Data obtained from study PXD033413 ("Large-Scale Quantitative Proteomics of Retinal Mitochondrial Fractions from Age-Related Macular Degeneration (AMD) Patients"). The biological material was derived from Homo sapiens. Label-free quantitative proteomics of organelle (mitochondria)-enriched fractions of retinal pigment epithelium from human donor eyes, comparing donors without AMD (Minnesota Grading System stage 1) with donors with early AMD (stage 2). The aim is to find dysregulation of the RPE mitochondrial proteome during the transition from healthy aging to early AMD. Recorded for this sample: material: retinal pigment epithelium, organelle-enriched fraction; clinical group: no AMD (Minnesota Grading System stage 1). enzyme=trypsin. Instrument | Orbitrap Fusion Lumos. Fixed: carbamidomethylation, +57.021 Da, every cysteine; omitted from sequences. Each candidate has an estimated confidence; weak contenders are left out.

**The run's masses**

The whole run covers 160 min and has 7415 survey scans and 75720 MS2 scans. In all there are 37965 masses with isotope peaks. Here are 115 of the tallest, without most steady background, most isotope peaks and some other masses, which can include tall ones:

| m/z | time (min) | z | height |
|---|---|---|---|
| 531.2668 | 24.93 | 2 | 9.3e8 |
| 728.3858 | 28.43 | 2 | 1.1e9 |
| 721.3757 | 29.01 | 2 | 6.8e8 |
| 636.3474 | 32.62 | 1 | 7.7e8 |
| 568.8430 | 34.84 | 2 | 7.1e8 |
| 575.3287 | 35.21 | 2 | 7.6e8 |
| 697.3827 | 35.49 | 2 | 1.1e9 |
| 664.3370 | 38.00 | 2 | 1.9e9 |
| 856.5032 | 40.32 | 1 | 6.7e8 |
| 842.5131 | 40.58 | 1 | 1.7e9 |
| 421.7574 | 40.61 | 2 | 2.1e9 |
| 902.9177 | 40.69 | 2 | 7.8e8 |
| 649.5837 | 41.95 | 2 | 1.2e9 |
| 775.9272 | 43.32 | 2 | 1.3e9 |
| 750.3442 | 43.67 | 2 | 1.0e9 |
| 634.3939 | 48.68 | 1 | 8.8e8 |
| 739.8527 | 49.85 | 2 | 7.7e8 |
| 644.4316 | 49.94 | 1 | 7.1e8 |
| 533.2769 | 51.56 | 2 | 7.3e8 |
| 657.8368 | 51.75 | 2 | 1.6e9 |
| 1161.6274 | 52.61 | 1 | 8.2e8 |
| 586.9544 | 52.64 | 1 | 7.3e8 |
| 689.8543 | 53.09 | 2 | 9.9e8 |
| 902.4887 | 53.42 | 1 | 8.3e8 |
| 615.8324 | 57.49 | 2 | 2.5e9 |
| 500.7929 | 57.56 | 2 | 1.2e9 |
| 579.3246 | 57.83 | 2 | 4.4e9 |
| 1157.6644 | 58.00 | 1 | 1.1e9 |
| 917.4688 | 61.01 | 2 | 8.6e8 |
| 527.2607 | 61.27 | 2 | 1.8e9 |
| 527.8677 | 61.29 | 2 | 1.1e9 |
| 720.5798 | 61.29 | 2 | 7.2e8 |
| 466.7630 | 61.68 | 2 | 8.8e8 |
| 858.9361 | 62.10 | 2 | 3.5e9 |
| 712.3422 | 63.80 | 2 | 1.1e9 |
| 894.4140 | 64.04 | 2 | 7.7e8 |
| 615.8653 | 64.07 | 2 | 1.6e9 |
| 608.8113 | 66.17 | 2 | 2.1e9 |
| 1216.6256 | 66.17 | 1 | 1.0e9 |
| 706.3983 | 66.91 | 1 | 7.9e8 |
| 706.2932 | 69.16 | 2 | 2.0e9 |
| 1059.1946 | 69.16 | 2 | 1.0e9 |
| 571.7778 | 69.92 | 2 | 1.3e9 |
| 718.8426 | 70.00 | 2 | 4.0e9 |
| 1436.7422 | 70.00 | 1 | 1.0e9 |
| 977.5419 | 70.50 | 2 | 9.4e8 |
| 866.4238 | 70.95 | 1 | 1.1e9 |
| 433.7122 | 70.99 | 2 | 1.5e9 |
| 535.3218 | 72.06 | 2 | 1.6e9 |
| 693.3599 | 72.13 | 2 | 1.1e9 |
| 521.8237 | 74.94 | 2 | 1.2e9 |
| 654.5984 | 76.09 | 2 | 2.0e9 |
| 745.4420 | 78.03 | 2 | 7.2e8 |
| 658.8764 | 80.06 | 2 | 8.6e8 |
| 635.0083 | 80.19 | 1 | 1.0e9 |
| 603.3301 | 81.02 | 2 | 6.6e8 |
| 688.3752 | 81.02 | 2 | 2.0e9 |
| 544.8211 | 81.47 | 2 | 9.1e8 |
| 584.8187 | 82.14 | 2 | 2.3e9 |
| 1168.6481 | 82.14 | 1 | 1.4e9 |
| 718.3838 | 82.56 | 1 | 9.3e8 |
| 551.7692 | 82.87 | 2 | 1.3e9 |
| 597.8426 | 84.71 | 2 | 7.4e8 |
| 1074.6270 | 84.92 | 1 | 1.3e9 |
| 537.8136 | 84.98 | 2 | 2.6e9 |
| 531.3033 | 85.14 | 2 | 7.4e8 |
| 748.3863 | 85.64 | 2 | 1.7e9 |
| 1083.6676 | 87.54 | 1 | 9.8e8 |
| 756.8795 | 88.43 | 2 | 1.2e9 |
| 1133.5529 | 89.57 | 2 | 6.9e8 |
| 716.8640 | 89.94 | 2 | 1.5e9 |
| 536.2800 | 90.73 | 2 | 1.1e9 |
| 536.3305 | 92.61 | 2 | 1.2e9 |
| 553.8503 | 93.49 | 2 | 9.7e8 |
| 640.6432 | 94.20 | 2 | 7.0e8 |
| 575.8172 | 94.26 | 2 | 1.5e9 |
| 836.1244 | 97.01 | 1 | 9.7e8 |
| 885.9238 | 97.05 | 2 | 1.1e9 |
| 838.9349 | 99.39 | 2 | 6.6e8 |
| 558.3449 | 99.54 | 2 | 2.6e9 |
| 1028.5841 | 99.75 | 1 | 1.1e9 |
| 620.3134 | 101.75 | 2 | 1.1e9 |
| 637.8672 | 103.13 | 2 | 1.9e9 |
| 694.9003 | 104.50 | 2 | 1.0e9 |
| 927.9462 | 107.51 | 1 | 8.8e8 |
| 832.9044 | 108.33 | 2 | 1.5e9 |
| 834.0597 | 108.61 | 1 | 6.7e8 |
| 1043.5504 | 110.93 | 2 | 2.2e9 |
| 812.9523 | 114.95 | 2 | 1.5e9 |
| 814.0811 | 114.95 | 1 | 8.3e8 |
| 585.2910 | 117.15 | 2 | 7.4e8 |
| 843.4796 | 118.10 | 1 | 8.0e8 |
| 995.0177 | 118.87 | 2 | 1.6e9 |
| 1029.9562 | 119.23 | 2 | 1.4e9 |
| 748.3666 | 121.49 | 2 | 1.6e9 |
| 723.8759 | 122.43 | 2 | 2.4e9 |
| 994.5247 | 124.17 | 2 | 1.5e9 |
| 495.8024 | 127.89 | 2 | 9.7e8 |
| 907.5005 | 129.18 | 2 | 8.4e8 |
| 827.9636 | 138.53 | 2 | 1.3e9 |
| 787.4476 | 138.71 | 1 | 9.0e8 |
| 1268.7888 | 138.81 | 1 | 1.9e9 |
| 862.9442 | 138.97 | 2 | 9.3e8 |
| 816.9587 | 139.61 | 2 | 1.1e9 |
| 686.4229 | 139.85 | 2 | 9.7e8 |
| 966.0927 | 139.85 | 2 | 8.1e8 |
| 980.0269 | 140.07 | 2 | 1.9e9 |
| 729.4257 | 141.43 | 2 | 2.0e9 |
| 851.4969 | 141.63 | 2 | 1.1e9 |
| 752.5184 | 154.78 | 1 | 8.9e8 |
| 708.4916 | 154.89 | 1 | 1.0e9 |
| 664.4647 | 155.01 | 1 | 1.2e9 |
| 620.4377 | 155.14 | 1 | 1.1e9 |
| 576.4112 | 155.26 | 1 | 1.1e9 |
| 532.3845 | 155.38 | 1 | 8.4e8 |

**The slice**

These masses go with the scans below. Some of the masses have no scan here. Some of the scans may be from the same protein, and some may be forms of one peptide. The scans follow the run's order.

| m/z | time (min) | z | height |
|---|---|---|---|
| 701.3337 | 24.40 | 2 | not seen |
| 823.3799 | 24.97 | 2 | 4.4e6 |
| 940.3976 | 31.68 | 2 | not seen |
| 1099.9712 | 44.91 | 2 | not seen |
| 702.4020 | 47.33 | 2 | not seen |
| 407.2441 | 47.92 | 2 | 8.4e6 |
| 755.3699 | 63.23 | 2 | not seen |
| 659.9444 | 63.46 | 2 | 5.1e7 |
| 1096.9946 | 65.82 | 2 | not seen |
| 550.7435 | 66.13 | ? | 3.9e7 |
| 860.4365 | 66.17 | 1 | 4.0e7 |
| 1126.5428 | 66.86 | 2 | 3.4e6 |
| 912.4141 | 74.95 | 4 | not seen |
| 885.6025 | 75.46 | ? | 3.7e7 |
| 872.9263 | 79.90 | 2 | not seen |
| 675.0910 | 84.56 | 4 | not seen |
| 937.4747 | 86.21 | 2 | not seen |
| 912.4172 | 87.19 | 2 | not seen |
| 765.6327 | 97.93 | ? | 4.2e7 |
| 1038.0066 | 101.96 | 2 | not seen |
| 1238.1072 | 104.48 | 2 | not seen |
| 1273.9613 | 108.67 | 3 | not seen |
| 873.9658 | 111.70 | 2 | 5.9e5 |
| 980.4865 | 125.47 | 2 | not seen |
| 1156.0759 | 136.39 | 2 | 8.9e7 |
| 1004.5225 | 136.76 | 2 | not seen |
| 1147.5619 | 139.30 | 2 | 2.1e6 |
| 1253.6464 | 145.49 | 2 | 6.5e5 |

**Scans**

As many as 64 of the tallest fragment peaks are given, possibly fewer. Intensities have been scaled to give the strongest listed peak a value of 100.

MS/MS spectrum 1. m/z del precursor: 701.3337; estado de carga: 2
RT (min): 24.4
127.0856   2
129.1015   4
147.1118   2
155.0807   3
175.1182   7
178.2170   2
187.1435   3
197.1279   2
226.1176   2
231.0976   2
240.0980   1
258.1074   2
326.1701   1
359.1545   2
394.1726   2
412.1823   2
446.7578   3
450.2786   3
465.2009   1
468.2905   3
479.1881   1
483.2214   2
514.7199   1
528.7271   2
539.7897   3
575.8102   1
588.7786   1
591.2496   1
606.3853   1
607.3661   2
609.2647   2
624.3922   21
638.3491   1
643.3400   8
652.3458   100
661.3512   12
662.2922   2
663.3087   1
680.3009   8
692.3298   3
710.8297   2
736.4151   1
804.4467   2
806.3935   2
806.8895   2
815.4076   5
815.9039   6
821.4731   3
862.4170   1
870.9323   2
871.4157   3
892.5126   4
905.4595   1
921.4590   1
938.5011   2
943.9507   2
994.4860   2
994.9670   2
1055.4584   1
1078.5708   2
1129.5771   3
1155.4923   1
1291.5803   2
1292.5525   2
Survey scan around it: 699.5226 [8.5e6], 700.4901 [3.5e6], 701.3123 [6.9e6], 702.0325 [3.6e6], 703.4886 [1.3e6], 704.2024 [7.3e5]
Candidate sequences: not identified

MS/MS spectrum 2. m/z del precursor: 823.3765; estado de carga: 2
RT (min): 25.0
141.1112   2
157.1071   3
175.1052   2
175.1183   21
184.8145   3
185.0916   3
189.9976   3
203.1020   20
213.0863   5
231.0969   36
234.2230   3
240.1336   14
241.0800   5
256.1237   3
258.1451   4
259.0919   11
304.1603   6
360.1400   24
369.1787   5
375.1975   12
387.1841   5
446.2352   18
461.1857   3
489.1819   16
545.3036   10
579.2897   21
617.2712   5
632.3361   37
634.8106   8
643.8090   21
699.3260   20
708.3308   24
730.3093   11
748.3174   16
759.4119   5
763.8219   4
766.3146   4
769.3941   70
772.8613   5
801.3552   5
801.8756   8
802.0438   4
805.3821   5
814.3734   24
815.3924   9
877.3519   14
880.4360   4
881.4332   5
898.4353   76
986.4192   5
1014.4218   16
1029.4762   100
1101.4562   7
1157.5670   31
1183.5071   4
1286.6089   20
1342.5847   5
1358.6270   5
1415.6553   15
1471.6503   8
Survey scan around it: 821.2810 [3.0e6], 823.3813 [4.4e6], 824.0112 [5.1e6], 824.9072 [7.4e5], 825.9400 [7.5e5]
Candidate sequences:
1. TEEEKMEHSVAAER, secure, 99%
Peak labels:
175.1183: y1
304.1603: y2
375.1975: y3
446.2352: y4
545.3036: y5
632.3361: y6
769.3941: y7
898.4353: y8
1029.4762: y9
1157.5670: y10
579.2897: y10^2
1286.6089: y11
643.8090: y11^2
1415.6553: y12
708.3308: y12^2
772.8613: y13^2
231.0969: b2
360.1400: b3
489.1819: b4
617.2712: b5
748.3174: b6
877.3519: b7
1014.4218: b8
1101.4562: b9
1342.5847: b12
157.1071: y1-H2O
634.8106: y11-H2O^2
699.3260: y12-H2O^2
213.0863: b2-H2O
730.3093: b6-H2O
203.1020: a2
461.1857: a4
986.4192: a8
814.3734: prec-H2O^2
240.1336: internal EK-H2O
241.0800: internal EE-H2O
258.1451: internal EK
259.0919: internal EE
369.1787: internal EEK-H2O
387.1841: internal EEK

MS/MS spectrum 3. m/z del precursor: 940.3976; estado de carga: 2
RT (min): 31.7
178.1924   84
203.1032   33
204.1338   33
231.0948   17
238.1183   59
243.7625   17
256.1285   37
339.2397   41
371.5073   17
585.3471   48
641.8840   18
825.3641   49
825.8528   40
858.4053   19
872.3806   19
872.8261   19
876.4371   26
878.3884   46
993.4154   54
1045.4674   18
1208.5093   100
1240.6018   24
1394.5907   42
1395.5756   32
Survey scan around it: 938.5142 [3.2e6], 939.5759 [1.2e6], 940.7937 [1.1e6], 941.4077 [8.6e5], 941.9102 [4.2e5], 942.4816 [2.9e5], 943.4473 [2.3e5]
Candidate sequences:
1. TEPSAWSQDTGDANTN(+0.98)GK, favoured, 80%
2. TEPSAWSQDTGDAN(+0.98)TNGK, outside chance, 10%
The site of the modification is ambiguous.
Peak labels (best match):
204.1338: y2
878.3884: y9
993.4154: y10
1208.5093: y12
1394.5907: y13
825.3641: y16^2
231.0948: b2
203.1032: a2
238.1183: internal PSA-H2O
256.1285: internal PSA

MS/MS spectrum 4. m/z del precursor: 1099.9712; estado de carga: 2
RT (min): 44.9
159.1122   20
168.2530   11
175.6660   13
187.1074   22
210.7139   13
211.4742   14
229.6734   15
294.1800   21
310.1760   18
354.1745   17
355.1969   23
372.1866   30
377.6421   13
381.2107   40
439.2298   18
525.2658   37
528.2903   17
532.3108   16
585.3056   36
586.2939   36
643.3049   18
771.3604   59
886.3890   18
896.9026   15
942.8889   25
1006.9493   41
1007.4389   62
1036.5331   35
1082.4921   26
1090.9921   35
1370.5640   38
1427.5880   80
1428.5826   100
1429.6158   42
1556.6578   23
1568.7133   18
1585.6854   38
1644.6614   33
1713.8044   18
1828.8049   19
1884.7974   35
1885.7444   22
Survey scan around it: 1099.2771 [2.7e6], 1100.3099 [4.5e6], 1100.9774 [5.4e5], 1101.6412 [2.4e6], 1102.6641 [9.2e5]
Candidate sequences:
1. GEKGPSSEGPEEEDGEGFSFK, secure, 99%
Peak labels:
294.1800: y2
381.2107: y3
528.2903: y4
585.3056: y5
771.3604: y7
886.3890: y8
1370.5640: y12
1427.5880: y13
1556.6578: y14
1884.7974: y18
942.8889: y18^2
1006.9493: y19^2
372.1866: b4
643.3049: b7
1428.5826: b14
354.1745: b4-H2O

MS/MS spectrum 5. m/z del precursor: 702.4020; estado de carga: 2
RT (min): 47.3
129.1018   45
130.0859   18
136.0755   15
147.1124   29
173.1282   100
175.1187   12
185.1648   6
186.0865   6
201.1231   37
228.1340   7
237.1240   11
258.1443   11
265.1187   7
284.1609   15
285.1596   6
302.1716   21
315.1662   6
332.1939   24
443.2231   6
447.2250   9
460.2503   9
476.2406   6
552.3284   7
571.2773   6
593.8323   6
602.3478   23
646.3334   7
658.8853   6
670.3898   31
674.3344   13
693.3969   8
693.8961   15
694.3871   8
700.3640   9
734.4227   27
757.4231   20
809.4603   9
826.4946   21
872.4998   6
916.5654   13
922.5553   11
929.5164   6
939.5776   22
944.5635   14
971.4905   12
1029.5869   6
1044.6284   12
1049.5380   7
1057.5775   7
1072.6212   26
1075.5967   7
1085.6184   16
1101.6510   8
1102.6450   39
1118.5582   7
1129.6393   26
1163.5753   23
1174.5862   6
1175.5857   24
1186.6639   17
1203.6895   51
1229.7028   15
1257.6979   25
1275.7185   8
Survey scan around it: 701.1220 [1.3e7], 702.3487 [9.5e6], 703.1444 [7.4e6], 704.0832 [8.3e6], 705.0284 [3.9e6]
Candidate sequences:
1. SLTYLRPLQGQK, secure, 99%
Peak labels:
147.1124: y1
332.1939: y3
460.2503: y4
670.3898: y6
826.4946: y7
939.5776: y8
1102.6450: y9
1203.6895: y10
602.3478: y10^2
658.8853: y11^2
201.1231: b2
302.1716: b3
734.4227: b6
944.5635: b8
1072.6212: b9
1129.6393: b10
1257.6979: b11
129.1018: y1-H2O
130.0859: y1-NH3
258.1443: y2-NH3
315.1662: y3-NH3
443.2231: y4-NH3
809.4603: y7-NH3
922.5553: y8-NH3
1085.6184: y9-NH3
1186.6639: y10-NH3
593.8323: y10-NH3^2
284.1609: b3-H2O
447.2250: b4-H2O
173.1282: a2
916.5654: a8
1044.6284: a9
1101.6510: a10
1229.7028: a11
693.3969: prec-H2O^2
693.8961: prec-NH3^2
186.0865: internal QG
237.1240: internal TY-CO
265.1187: internal TY
136.0755: immonium Y

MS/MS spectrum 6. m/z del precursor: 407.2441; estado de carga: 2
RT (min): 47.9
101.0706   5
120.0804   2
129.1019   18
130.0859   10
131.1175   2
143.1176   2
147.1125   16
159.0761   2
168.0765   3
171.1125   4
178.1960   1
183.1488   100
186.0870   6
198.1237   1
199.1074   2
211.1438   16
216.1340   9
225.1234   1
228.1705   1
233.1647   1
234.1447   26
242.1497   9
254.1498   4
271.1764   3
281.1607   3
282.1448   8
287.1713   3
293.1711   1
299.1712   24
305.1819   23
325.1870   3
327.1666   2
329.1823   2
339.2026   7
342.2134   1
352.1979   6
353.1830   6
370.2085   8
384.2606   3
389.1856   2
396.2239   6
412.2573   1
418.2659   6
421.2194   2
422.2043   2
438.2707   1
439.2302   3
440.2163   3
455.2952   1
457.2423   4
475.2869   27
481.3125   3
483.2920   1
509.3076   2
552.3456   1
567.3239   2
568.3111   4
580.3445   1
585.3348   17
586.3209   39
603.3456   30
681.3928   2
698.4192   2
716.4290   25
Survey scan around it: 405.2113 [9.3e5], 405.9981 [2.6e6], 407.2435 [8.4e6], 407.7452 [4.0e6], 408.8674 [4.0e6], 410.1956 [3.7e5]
Candidate sequences:
1. PLNASALK, uncertain, 40%
2. anything else, uncertain, 60%
Peak labels:
147.1125: y1
418.2659: y4
603.3456: y6
716.4290: y7
211.1438: b2
325.1870: b3
396.2239: b4
129.1019: y1-H2O
130.0859: y1-NH3
585.3348: y6-H2O
586.3209: y6-NH3
293.1711: y6-H2O^2
698.4192: y7-H2O
183.1488: a2
159.0761: internal AS
186.0870: internal NA
299.1712: internal LNA

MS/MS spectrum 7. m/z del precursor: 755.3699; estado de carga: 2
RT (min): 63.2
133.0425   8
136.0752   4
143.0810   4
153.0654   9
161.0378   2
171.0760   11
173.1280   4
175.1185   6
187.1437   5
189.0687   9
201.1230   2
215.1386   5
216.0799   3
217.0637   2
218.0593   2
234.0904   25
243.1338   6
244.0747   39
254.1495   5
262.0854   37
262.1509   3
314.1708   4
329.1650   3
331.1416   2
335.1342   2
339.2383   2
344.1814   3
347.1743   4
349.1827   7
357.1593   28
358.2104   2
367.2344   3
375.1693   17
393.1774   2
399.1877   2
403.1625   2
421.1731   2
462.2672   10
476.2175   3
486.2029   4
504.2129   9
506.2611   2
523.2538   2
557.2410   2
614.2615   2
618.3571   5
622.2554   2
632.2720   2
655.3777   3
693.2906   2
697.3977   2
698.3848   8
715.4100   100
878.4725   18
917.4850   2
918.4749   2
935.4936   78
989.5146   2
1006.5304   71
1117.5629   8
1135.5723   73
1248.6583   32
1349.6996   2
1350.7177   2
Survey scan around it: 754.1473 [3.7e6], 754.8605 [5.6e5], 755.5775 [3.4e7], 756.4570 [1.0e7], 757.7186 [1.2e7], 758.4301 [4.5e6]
Candidate sequences:
1. CTIEAGYPGVLSSR, secure, 99%
Peak labels:
175.1185: y1
262.1509: y2
349.1827: y3
462.2672: y4
618.3571: y6
715.4100: y7
358.2104: y7^2
878.4725: y8
935.4936: y9
1006.5304: y10
1135.5723: y11
1248.6583: y12
1349.6996: y13
262.0854: b2
375.1693: b3
504.2129: b4
632.2720: b6
697.3977: y7-H2O
698.3848: y7-NH3
917.4850: y9-H2O
918.4749: y9-NH3
1117.5629: y11-H2O
244.0747: b2-H2O
357.1593: b3-H2O
486.2029: b4-H2O
557.2410: b5-H2O
614.2615: b6-H2O
133.0425: a1
234.0904: a2
347.1743: a3
476.2175: a4
173.1280: internal LS-CO
187.1437: internal TI-CO
201.1230: internal LS
215.1386: internal TI
243.1338: internal IE
254.1495: internal PGV
314.1708: internal IEA
344.1814: internal TIE
367.2344: internal PGVL
421.1731: internal EAGY
136.0752: immonium Y

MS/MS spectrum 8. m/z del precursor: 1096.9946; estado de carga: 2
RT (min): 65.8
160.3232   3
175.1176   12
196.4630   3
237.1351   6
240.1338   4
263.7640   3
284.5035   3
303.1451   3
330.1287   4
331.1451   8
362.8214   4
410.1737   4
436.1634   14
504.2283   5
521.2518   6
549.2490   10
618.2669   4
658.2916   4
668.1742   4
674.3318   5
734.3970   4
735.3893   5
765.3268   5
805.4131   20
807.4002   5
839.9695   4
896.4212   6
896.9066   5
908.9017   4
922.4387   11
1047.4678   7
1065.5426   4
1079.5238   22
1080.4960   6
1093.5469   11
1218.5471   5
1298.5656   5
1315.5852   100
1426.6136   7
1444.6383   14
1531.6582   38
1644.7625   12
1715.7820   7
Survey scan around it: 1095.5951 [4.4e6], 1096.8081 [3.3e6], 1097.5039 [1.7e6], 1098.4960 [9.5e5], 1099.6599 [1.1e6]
Candidate sequences: unknown

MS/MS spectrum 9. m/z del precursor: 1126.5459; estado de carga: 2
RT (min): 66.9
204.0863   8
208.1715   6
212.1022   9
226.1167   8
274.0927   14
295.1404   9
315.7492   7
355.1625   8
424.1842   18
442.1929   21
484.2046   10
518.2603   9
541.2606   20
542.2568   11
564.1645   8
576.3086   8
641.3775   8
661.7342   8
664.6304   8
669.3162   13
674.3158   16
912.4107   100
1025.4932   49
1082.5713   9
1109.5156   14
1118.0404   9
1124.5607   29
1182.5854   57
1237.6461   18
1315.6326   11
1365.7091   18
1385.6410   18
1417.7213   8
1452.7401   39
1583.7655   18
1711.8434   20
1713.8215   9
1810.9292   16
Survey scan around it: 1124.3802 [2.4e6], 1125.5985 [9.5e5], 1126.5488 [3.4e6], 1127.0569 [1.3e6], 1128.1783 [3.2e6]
Candidate sequences:
1. NPTEVQMSQLVLPCHTNQR, secure, 99%
Peak labels:
518.2603: y4
912.4107: y7
1025.4932: y8
1124.5607: y9
1237.6461: y10
1365.7091: y11
1452.7401: y12
1583.7655: y13
1711.8434: y14
1810.9292: y15
212.1022: b2
442.1929: b4
541.2606: b5
669.3162: b6
295.1404: b3-H2O
424.1842: b4-H2O
1118.0404: prec-NH3^2

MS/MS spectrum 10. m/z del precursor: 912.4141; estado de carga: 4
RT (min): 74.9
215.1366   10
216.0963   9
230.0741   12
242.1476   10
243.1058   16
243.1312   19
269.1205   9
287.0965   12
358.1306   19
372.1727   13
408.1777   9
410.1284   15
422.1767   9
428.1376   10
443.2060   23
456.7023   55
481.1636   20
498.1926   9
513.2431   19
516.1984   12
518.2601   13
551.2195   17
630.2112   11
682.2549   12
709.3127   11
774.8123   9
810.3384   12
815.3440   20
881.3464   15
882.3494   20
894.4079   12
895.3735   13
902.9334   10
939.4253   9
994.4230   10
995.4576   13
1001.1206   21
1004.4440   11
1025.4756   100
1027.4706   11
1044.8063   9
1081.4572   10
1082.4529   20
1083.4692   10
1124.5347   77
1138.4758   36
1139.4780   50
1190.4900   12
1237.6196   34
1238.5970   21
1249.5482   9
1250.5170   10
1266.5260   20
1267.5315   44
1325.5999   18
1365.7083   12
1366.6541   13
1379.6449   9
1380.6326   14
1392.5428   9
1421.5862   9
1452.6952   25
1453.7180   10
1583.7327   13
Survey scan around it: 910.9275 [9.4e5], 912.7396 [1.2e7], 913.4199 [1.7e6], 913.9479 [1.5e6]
Against scan 9, this peptide measures about 1394.55 Da heavier. Recurring here: that scan's y4, y8 and y10.
Candidate sequences:
1. AGNDSAMADGEGYRNPTEVQMSQLVLPCHTNQR, probable, 90%
Peak labels:
518.2601: y4
815.3440: y6
408.1777: y6^2
456.7023: y7^2
1025.4756: y8
513.2431: y8^2
1124.5347: y9
1237.6196: y10
243.1058: b3
358.1306: b4
516.1984: b6
895.3735: y7-NH3
428.1376: b5-NH3
498.1926: b6-H2O
630.2112: b7-NH3
287.0965: internal GND
Probable co-eluting peptide: LEEALQGSLAQMESCR, 2+, precursor 911.42. Ions: b2 243.1312, b3 372.1727, y3 422.1767, b4 443.2060, y4 551.2195, y5 682.2549, y7 881.3464, y9 1081.4572, y10 1138.4758

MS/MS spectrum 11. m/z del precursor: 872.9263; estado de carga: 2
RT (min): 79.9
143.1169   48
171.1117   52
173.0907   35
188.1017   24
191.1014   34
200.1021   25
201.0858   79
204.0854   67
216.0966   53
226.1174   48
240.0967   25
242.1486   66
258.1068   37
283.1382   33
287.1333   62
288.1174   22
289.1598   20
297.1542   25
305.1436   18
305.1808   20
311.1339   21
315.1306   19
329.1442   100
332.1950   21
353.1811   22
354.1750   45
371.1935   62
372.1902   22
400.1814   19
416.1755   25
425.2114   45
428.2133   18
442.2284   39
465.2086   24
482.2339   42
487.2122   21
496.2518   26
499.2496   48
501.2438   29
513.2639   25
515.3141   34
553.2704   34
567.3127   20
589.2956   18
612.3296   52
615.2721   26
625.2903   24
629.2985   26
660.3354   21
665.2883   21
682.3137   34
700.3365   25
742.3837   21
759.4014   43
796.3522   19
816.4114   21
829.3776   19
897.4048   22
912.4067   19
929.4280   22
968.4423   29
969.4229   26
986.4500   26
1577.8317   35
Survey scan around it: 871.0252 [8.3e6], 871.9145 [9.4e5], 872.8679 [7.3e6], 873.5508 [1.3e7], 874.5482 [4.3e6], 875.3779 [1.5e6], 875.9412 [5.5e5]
Candidate sequences:
1. AVAEQLFGPQAQAENTA, secure, 99%
Peak labels:
191.1014: y2
305.1436: y3
929.4280: y9
986.4500: y10
171.1117: b2
242.1486: b3
371.1935: b4
499.2496: b5
612.3296: b6
759.4014: b7
173.0907: y2-H2O
287.1333: y3-H2O
288.1174: y3-NH3
416.1755: y4-H2O
487.2122: y5-H2O
615.2721: y6-H2O
912.4067: y9-NH3
968.4423: y10-H2O
969.4229: y10-NH3
353.1811: b4-H2O
143.1169: a2
188.1017: internal NT-CO
200.1021: internal QA
201.0858: internal AE
216.0966: internal NT
226.1174: internal PQ
240.0967: internal EQ-H2O
258.1068: internal EQ
283.1382: internal GPQ
297.1542: internal PQA
311.1339: internal AEQ-H2O
315.1306: internal AEN
329.1442: internal AEQ
354.1750: internal GPQA
400.1814: internal AQAE
425.2114: internal PQAQ
428.2133: internal VAEQ
442.2284: internal AEQL
496.2518: internal PQAQA
625.2903: internal PQAQAE

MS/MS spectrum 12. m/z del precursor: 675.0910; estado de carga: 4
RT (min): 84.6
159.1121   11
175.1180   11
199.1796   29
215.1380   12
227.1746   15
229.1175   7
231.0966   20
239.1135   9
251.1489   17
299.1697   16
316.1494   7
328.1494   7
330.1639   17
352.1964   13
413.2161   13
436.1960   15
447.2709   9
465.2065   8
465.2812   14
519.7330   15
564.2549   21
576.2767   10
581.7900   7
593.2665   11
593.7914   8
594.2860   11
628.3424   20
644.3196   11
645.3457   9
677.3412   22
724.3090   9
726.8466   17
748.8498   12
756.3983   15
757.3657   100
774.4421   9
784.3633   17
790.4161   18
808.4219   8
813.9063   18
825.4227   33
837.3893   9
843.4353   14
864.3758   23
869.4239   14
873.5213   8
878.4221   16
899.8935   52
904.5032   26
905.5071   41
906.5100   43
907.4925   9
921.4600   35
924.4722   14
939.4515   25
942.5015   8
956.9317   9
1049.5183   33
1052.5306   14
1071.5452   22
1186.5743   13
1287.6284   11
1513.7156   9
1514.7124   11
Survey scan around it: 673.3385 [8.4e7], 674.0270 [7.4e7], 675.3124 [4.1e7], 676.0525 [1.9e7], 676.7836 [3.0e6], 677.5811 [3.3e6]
Candidate sequences:
1. LHTIYQSVELPETHQMLLQTCR, secure, 99%
Peak labels:
175.1180: y1
436.1960: y3
564.2549: y4
677.3412: y5
790.4161: y6
921.4600: y7
1049.5183: y8
1186.5743: y9
593.7914: y9^2
1287.6284: y10
644.3196: y10^2
1513.7156: y12
757.3657: y12^2
813.9063: y13^2
878.4221: y14^2
251.1489: b2
352.1964: b3
465.2812: b4
628.3424: b5
756.3983: b6
843.4353: b7
942.5015: b8
1071.5452: b9
330.1639: y5-H2O^2
748.8498: y12-NH3^2
869.4239: y14-H2O^2
447.2709: b4-H2O
825.4227: b7-H2O
413.2161: b7-H2O^2
199.1796: internal LL-CO
215.1380: internal TI
227.1746: internal LL
229.1175: internal VE
231.0966: internal ET
239.1135: internal HT
316.1494: internal SVE
328.1494: internal PET
465.2065: internal PETH
593.2665: internal PETHQ
724.3090: internal PETHQM
1514.7124: y12 iso1

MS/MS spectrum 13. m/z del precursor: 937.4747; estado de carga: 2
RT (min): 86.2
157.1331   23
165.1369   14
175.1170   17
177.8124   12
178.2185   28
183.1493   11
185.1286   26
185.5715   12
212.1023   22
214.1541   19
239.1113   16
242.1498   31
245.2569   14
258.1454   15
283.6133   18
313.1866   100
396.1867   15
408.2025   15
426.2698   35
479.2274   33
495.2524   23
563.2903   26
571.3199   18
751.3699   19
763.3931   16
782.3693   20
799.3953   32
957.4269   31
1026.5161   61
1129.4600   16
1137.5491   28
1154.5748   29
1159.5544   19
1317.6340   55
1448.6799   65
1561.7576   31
Candidate sequences:
1. AIQIMYQNLQQD(-18.01)GLEK, favoured, 70%
2. AIQIMYQNLQQDGLE(-18.01)K, outside chance, 20%
The site of the modification is ambiguous.
Peak labels (best match):
799.3953: y7
1026.5161: y9
1154.5748: y10
1317.6340: y11
1448.6799: y12
1561.7576: y13
185.1286: b2
313.1866: b3
426.2698: b4
258.1454: y2-H2O
782.3693: y7-NH3
1137.5491: y10-NH3
157.1331: a2
214.1541: internal IQ-CO
242.1498: internal IQ
396.1867: internal QD(-18.01)GL

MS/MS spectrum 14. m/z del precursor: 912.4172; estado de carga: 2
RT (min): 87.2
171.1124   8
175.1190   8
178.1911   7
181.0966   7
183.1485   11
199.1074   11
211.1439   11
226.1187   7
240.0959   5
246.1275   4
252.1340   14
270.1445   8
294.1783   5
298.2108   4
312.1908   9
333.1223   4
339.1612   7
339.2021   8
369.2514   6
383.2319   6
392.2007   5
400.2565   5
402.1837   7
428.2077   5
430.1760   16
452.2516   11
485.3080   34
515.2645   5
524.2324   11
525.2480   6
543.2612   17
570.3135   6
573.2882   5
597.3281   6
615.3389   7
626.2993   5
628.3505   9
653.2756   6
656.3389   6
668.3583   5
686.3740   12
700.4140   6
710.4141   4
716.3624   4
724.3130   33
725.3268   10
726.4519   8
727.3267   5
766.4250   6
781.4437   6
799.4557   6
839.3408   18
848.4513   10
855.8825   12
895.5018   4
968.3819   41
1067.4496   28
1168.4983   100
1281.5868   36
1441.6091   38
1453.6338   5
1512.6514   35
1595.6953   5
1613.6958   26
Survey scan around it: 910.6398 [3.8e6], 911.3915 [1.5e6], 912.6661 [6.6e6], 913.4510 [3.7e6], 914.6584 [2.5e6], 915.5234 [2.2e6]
Candidate sequences:
1. IPTACITVEDAEMMSR, secure, 99%
Peak labels:
175.1190: y1
524.2324: y4
653.2756: y5
724.3130: y6
839.3408: y7
968.3819: y8
1067.4496: y9
1168.4983: y10
1281.5868: y11
1441.6091: y12
1512.6514: y13
1613.6958: y14
855.8825: y15^2
211.1439: b2
312.1908: b3
383.2319: b4
543.2612: b5
656.3389: b6
1595.6953: y14-H2O
294.1783: b3-H2O
525.2480: b5-H2O
183.1485: a2
515.2645: a5
628.3505: a6
171.1124: internal PT-CO
181.0966: internal PT-H2O
199.1074: internal PT
252.1340: internal PTA-H2O
270.1445: internal PTA
333.1223: internal TAC
430.1760: internal PTAC

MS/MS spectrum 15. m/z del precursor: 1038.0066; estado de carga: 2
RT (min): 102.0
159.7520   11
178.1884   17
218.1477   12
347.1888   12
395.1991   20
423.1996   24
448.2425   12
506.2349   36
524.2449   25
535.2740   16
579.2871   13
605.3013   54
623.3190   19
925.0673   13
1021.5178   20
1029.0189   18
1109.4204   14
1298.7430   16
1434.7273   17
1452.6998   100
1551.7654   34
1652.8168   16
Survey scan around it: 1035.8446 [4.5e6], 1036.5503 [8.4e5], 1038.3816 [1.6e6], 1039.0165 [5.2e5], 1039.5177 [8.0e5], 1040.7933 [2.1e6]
Candidate sequences:
1. N(+0.98)GLHTVPTEMQFLASTEAK, probable, 85%
2. anything else, outside chance, 15%
Peak labels:
218.1477: y2
347.1888: y3
448.2425: y4
535.2740: y5
1452.6998: y13
1551.7654: y14
1652.8168: y15
423.1996: b4
524.2449: b5
623.3190: b6
506.2349: b5-H2O
605.3013: b6-H2O
1029.0189: prec-H2O^2

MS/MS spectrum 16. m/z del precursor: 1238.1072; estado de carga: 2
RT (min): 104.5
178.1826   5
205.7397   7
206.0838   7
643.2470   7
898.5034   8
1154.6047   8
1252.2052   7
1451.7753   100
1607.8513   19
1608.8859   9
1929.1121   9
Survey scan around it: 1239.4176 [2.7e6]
Candidate sequences:
1. MAEYTNSAGVPSLNAALMHTLQR, uncertain, 60%
2. anything else, uncertain, 40%
Peak labels:
898.5034: y7
1154.6047: y10
1451.7753: y13
1607.8513: y15

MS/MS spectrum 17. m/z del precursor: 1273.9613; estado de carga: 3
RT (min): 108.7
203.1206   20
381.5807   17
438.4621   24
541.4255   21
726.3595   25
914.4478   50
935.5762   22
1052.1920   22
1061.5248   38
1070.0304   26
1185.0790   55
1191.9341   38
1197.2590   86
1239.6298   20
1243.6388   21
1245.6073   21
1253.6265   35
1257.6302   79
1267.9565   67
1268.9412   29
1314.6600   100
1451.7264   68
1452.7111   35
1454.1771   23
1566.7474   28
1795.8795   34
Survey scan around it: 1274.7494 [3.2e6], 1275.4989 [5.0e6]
Candidate sequences:
1. MVPEEEQELRAQLEQLTTKDHGPVFGPCSQLPR, uncertain, 60%
2. anything else, uncertain, 40%
Peak labels:
914.4478: y8
1061.5248: y9
1257.6302: y11
1314.6600: y12
1451.7264: y13
726.3595: y13^2
1566.7474: y14
1795.8795: y16
1197.2590: y31^3
1185.0790: b20^2
1253.6265: b21^2
1239.6298: y11-H2O
1245.6073: y22-H2O^2
203.1206: a2
1267.9565: prec-H2O^3

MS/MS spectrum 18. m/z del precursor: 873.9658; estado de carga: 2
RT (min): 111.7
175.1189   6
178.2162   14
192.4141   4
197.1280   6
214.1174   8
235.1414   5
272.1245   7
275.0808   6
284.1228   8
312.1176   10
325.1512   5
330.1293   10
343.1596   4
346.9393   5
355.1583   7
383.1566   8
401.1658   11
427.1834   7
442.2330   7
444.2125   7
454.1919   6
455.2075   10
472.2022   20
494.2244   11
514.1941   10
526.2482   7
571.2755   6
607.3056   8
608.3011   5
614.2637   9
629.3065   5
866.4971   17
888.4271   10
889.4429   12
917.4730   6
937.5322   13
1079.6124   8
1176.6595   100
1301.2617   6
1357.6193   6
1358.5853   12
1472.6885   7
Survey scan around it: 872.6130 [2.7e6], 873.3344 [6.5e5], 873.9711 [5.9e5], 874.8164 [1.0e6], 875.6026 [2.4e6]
Candidate sequences:
1. EEAAAVPAAAPD(-18.01)DLALLK, outside chance, 20%
2. EEAAAVPAAAPDD(-18.01)LALLK, outside chance, 20%
3. anything else, uncertain, 60%
The site of the modification is ambiguous.
Peak labels (best match):
866.4971: y8
937.5322: y9
1079.6124: y11
1176.6595: y12
330.1293: b3
401.1658: b4
472.2022: b5
571.2755: b6
312.1176: b3-H2O
383.1566: b4-H2O
454.1919: b5-H2O
197.1280: internal VP
214.1174: internal AAA
272.1245: internal EAA
343.1596: internal EAAA
494.2244: internal PD(-18.01)DLA
607.3056: internal PD(-18.01)DLAL

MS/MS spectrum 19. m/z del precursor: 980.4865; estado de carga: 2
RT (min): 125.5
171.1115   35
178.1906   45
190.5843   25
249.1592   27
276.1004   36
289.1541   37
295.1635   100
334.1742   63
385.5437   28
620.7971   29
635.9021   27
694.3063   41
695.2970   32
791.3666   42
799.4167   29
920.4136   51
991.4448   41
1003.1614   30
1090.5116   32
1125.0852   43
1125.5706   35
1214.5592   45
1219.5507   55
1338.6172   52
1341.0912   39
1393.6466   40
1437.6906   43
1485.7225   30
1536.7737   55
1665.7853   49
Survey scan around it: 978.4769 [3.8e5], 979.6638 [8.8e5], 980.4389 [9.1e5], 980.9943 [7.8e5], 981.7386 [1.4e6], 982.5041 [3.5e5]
Candidate sequences:
1. AVYLGELPHDQDVVEYI, probable, 90%
Peak labels:
295.1635: y2
1214.5592: y10
171.1115: b2
334.1742: b3
1338.6172: b12
1437.6906: b13
1665.7853: b15

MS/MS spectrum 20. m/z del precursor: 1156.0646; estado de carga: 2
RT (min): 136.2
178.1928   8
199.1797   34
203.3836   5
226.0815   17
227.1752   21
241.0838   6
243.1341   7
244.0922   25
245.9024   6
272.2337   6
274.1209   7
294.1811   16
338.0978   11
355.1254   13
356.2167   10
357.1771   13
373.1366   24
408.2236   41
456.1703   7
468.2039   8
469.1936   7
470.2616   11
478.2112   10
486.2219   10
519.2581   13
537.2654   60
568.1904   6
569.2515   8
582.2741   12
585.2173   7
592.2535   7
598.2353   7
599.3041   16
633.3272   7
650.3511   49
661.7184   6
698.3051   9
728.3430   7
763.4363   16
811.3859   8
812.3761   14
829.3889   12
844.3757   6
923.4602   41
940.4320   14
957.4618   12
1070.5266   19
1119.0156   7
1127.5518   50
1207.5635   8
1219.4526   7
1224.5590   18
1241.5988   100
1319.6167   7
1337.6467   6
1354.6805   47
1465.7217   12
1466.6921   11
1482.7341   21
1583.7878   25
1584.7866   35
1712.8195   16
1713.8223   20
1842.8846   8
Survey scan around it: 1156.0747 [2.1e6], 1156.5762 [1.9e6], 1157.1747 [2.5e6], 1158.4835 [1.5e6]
Candidate sequences:
1. LLENEETQINGFCIIENFK, secure, 99%
Peak labels:
294.1811: y2
408.2236: y3
537.2654: y4
650.3511: y5
763.4363: y6
923.4602: y7
1127.5518: y9
1354.6805: y11
1482.7341: y12
1583.7878: y13
1712.8195: y14
227.1752: b2
356.2167: b3
470.2616: b4
599.3041: b5
728.3430: b6
829.3889: b7
957.4618: b8
1070.5266: b9
1241.5988: b11
519.2581: y4-H2O
633.3272: y5-NH3
1337.6467: y11-NH3
1465.7217: y12-NH3
582.2741: b5-NH3
811.3859: b7-H2O
812.3761: b7-NH3
940.4320: b8-NH3
1224.5590: b11-NH3
199.1797: a2
226.0815: internal EN-H2O
243.1341: internal LE
244.0922: internal EN
274.1209: internal CI
355.1254: internal ENE-H2O
357.1771: internal LEN
373.1366: internal ENE
478.2112: internal GFCI
486.2219: internal LENE
1584.7866: y13 iso1
1713.8223: y14 iso1

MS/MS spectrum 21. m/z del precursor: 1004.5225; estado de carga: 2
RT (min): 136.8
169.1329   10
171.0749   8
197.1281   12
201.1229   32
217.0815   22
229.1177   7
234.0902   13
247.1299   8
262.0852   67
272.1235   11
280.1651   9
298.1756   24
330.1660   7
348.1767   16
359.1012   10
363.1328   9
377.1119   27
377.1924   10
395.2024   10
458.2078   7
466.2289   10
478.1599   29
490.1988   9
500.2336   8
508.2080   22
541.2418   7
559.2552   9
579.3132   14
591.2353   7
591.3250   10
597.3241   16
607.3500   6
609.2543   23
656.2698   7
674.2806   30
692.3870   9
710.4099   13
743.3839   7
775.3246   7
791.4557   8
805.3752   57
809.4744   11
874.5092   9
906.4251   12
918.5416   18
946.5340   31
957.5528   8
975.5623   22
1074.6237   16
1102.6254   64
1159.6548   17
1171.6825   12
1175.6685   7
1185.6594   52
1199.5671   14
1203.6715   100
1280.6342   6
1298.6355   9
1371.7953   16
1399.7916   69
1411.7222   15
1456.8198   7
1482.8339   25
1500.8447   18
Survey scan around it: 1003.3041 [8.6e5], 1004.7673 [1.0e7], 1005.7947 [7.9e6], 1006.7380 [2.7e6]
Candidate sequences:
1. DLGPTLLVHGVTPVTCTDL, secure, 99%
Peak labels:
247.1299: y2
348.1767: y3
508.2080: y4
609.2543: y5
805.3752: y7
906.4251: y8
1199.5671: y11
1298.6355: y12
1411.7222: y13
229.1177: b2
597.3241: b6
710.4099: b7
809.4744: b8
946.5340: b9
1102.6254: b11
1203.6715: b12
1399.7916: b14
1500.8447: b15
330.1660: y3-H2O
490.1988: y4-H2O
1280.6342: y12-H2O
466.2289: b5-H2O
579.3132: b6-H2O
1185.6594: b12-H2O
1482.8339: b15-H2O
201.1229: a2
918.5416: a9
1074.6237: a11
1371.7953: a14
169.1329: internal PV-CO
197.1281: internal PV
217.0815: internal TD
234.0902: internal TC-CO
262.0852: internal TC
280.1651: internal VTP-H2O
298.1756: internal VTP
359.1012: internal CTD-H2O
363.1328: internal TCT
377.1119: internal CTD
395.2024: internal HGVT
458.2078: internal PVTC
478.1599: internal TCTD
559.2552: internal PVTCT
674.2806: internal PVTCTD

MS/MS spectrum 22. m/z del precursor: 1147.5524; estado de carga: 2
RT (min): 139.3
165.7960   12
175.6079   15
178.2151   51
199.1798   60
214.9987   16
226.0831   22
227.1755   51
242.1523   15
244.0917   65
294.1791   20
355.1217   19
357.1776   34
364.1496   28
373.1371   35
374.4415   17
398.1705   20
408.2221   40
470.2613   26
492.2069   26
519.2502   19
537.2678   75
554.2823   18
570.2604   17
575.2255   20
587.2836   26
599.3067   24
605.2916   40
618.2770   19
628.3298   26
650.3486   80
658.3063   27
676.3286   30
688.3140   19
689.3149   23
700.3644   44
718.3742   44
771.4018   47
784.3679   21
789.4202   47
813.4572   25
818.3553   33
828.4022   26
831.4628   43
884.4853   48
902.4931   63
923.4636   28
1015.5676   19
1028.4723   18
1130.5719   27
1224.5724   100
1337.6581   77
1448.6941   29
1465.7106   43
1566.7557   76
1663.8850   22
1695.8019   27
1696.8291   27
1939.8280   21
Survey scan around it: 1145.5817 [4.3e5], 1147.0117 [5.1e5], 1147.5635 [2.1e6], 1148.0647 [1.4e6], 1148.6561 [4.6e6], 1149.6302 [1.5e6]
Against scan 20, the neutral mass is about 17.02 Da lighter. Shared peaks include scan 20's b2, b4, b5, y2, y3, y4, y5 and y7. Shifted by that mass: that scan's b11 to 1224.5724, y11 to 1337.6581, y12 to 1465.7106, y13 to 1566.7557, y14 to 1695.8019.
Candidate sequences:
1. LLENEETQIN(-17.03)GFCIIENFK, favoured, 70%
2. anything else, outside chance, 30%
Peak labels:
294.1791: y2
408.2221: y3
537.2678: y4
650.3486: y5
923.4636: y7
1337.6581: y11
1465.7106: y12
1566.7557: y13
1695.8019: y14
227.1755: b2
470.2613: b4
599.3067: b5
1224.5724: b11
519.2502: y4-H2O
1448.6941: y12-NH3
199.1798: a2
355.1217: internal ENE-H2O
357.1776: internal LEN
373.1371: internal ENE

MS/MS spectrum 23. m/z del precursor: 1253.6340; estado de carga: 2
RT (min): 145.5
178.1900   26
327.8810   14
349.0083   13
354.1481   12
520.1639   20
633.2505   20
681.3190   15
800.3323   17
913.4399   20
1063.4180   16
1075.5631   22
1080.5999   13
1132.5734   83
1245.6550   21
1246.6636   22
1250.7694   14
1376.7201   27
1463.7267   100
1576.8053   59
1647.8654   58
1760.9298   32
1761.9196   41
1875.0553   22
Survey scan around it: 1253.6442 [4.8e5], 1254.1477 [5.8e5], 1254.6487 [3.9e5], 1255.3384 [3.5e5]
Candidate sequences:
1. ICNNMLLAISMIGTAEAMNLGIR, probable, 90%
Peak labels:
1075.5631: y10
1132.5734: y11
1245.6550: y12
1376.7201: y13
1463.7267: y14
1576.8053: y15
1647.8654: y16
1760.9298: y17
633.2505: b5
913.4399: b8-NH3
520.1639: internal CNNM
1246.6636: y12 iso1
1761.9196: y17 iso1

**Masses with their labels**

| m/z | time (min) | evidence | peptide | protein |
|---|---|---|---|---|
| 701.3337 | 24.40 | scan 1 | unknown | - |
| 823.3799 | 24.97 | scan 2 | TEEEKMEHSVAAER | ACOT11 |
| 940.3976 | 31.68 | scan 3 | TEPSAWSQDTGDANTN(+0.98)GK (site uncertain) | MTDH |
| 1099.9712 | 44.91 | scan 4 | GEKGPSSEGPEEEDGEGFSFK | MXRA7 |
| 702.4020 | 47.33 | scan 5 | SLTYLRPLQGQK | NBAS |
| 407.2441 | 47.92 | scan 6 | PLNASALK (only a guess) | - |
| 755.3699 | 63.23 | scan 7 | CTIEAGYPGVLSSR | RLBP1 |
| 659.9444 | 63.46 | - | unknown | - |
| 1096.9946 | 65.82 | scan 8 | unknown | - |
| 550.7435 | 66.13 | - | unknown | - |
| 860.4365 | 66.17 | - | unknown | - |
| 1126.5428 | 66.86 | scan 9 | NPTEVQMSQLVLPCHTNQR | ACOT11 |
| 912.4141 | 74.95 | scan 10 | AGNDSAMADGEGYRNPTEVQMSQLVLPCHTNQR | ACOT11 |
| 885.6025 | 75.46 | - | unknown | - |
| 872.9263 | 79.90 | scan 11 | AVAEQLFGPQAQAENTA | RLBP1 |
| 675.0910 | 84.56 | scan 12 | LHTIYQSVELPETHQMLLQTCR | ACADS |
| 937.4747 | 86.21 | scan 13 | AIQIMYQNLQQD(-18.01)GLEK (site uncertain) | CPQ |
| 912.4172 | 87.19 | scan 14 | IPTACITVEDAEMMSR | CPQ |
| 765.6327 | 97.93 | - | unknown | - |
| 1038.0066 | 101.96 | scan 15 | N(+0.98)GLHTVPTEMQFLASTEAK | SLC13A3 |
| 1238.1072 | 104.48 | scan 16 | MAEYTNSAGVPSLNAALMHTLQR (uncertain) | GOSR1, if the peptide is right |
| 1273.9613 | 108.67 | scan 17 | MVPEEEQELRAQLEQLTTKDHGPVFGPCSQLPR (uncertain) | RLBP1, if the peptide is right |
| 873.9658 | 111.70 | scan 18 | EEAAAVPAAAPD(-18.01)DLALLK (only a guess) | MTDH, if the peptide is right |
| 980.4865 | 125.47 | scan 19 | AVYLGELPHDQDVVEYI | UGGT1 |
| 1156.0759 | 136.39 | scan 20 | LLENEETQINGFCIIENFK | RLBP1 |
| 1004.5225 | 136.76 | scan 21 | DLGPTLLVHGVTPVTCTDL | SLC12A9 |
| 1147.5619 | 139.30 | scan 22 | LLENEETQIN(-17.03)GFCIIENFK (uncertain) | RLBP1, if the peptide is right |
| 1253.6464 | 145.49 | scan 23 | ICNNMLLAISMIGTAEAMNLGIR | HIBADH |

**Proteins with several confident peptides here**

- Scans 2, 9 and 10: 3 peptides of Acyl-coenzyme A thioesterase 11 (ACOT11, Q8WXI4). These scans cover residues 29-61 and 167-180 of its 607 residues.
- Scans 7, 11 and 20: 3 peptides of Retinaldehyde-binding protein 1 (RLBP1, P12271). These scans cover residues 138-151, 187-205 and 300-316 of its 317 residues. Scans 17 and 22 may belong here too.
- Scans 13 and 14: 2 peptides of Carboxypeptidase Q (CPQ, Q9Y646). These scans cover residues 87-102 and 229-244 of its 472 residues.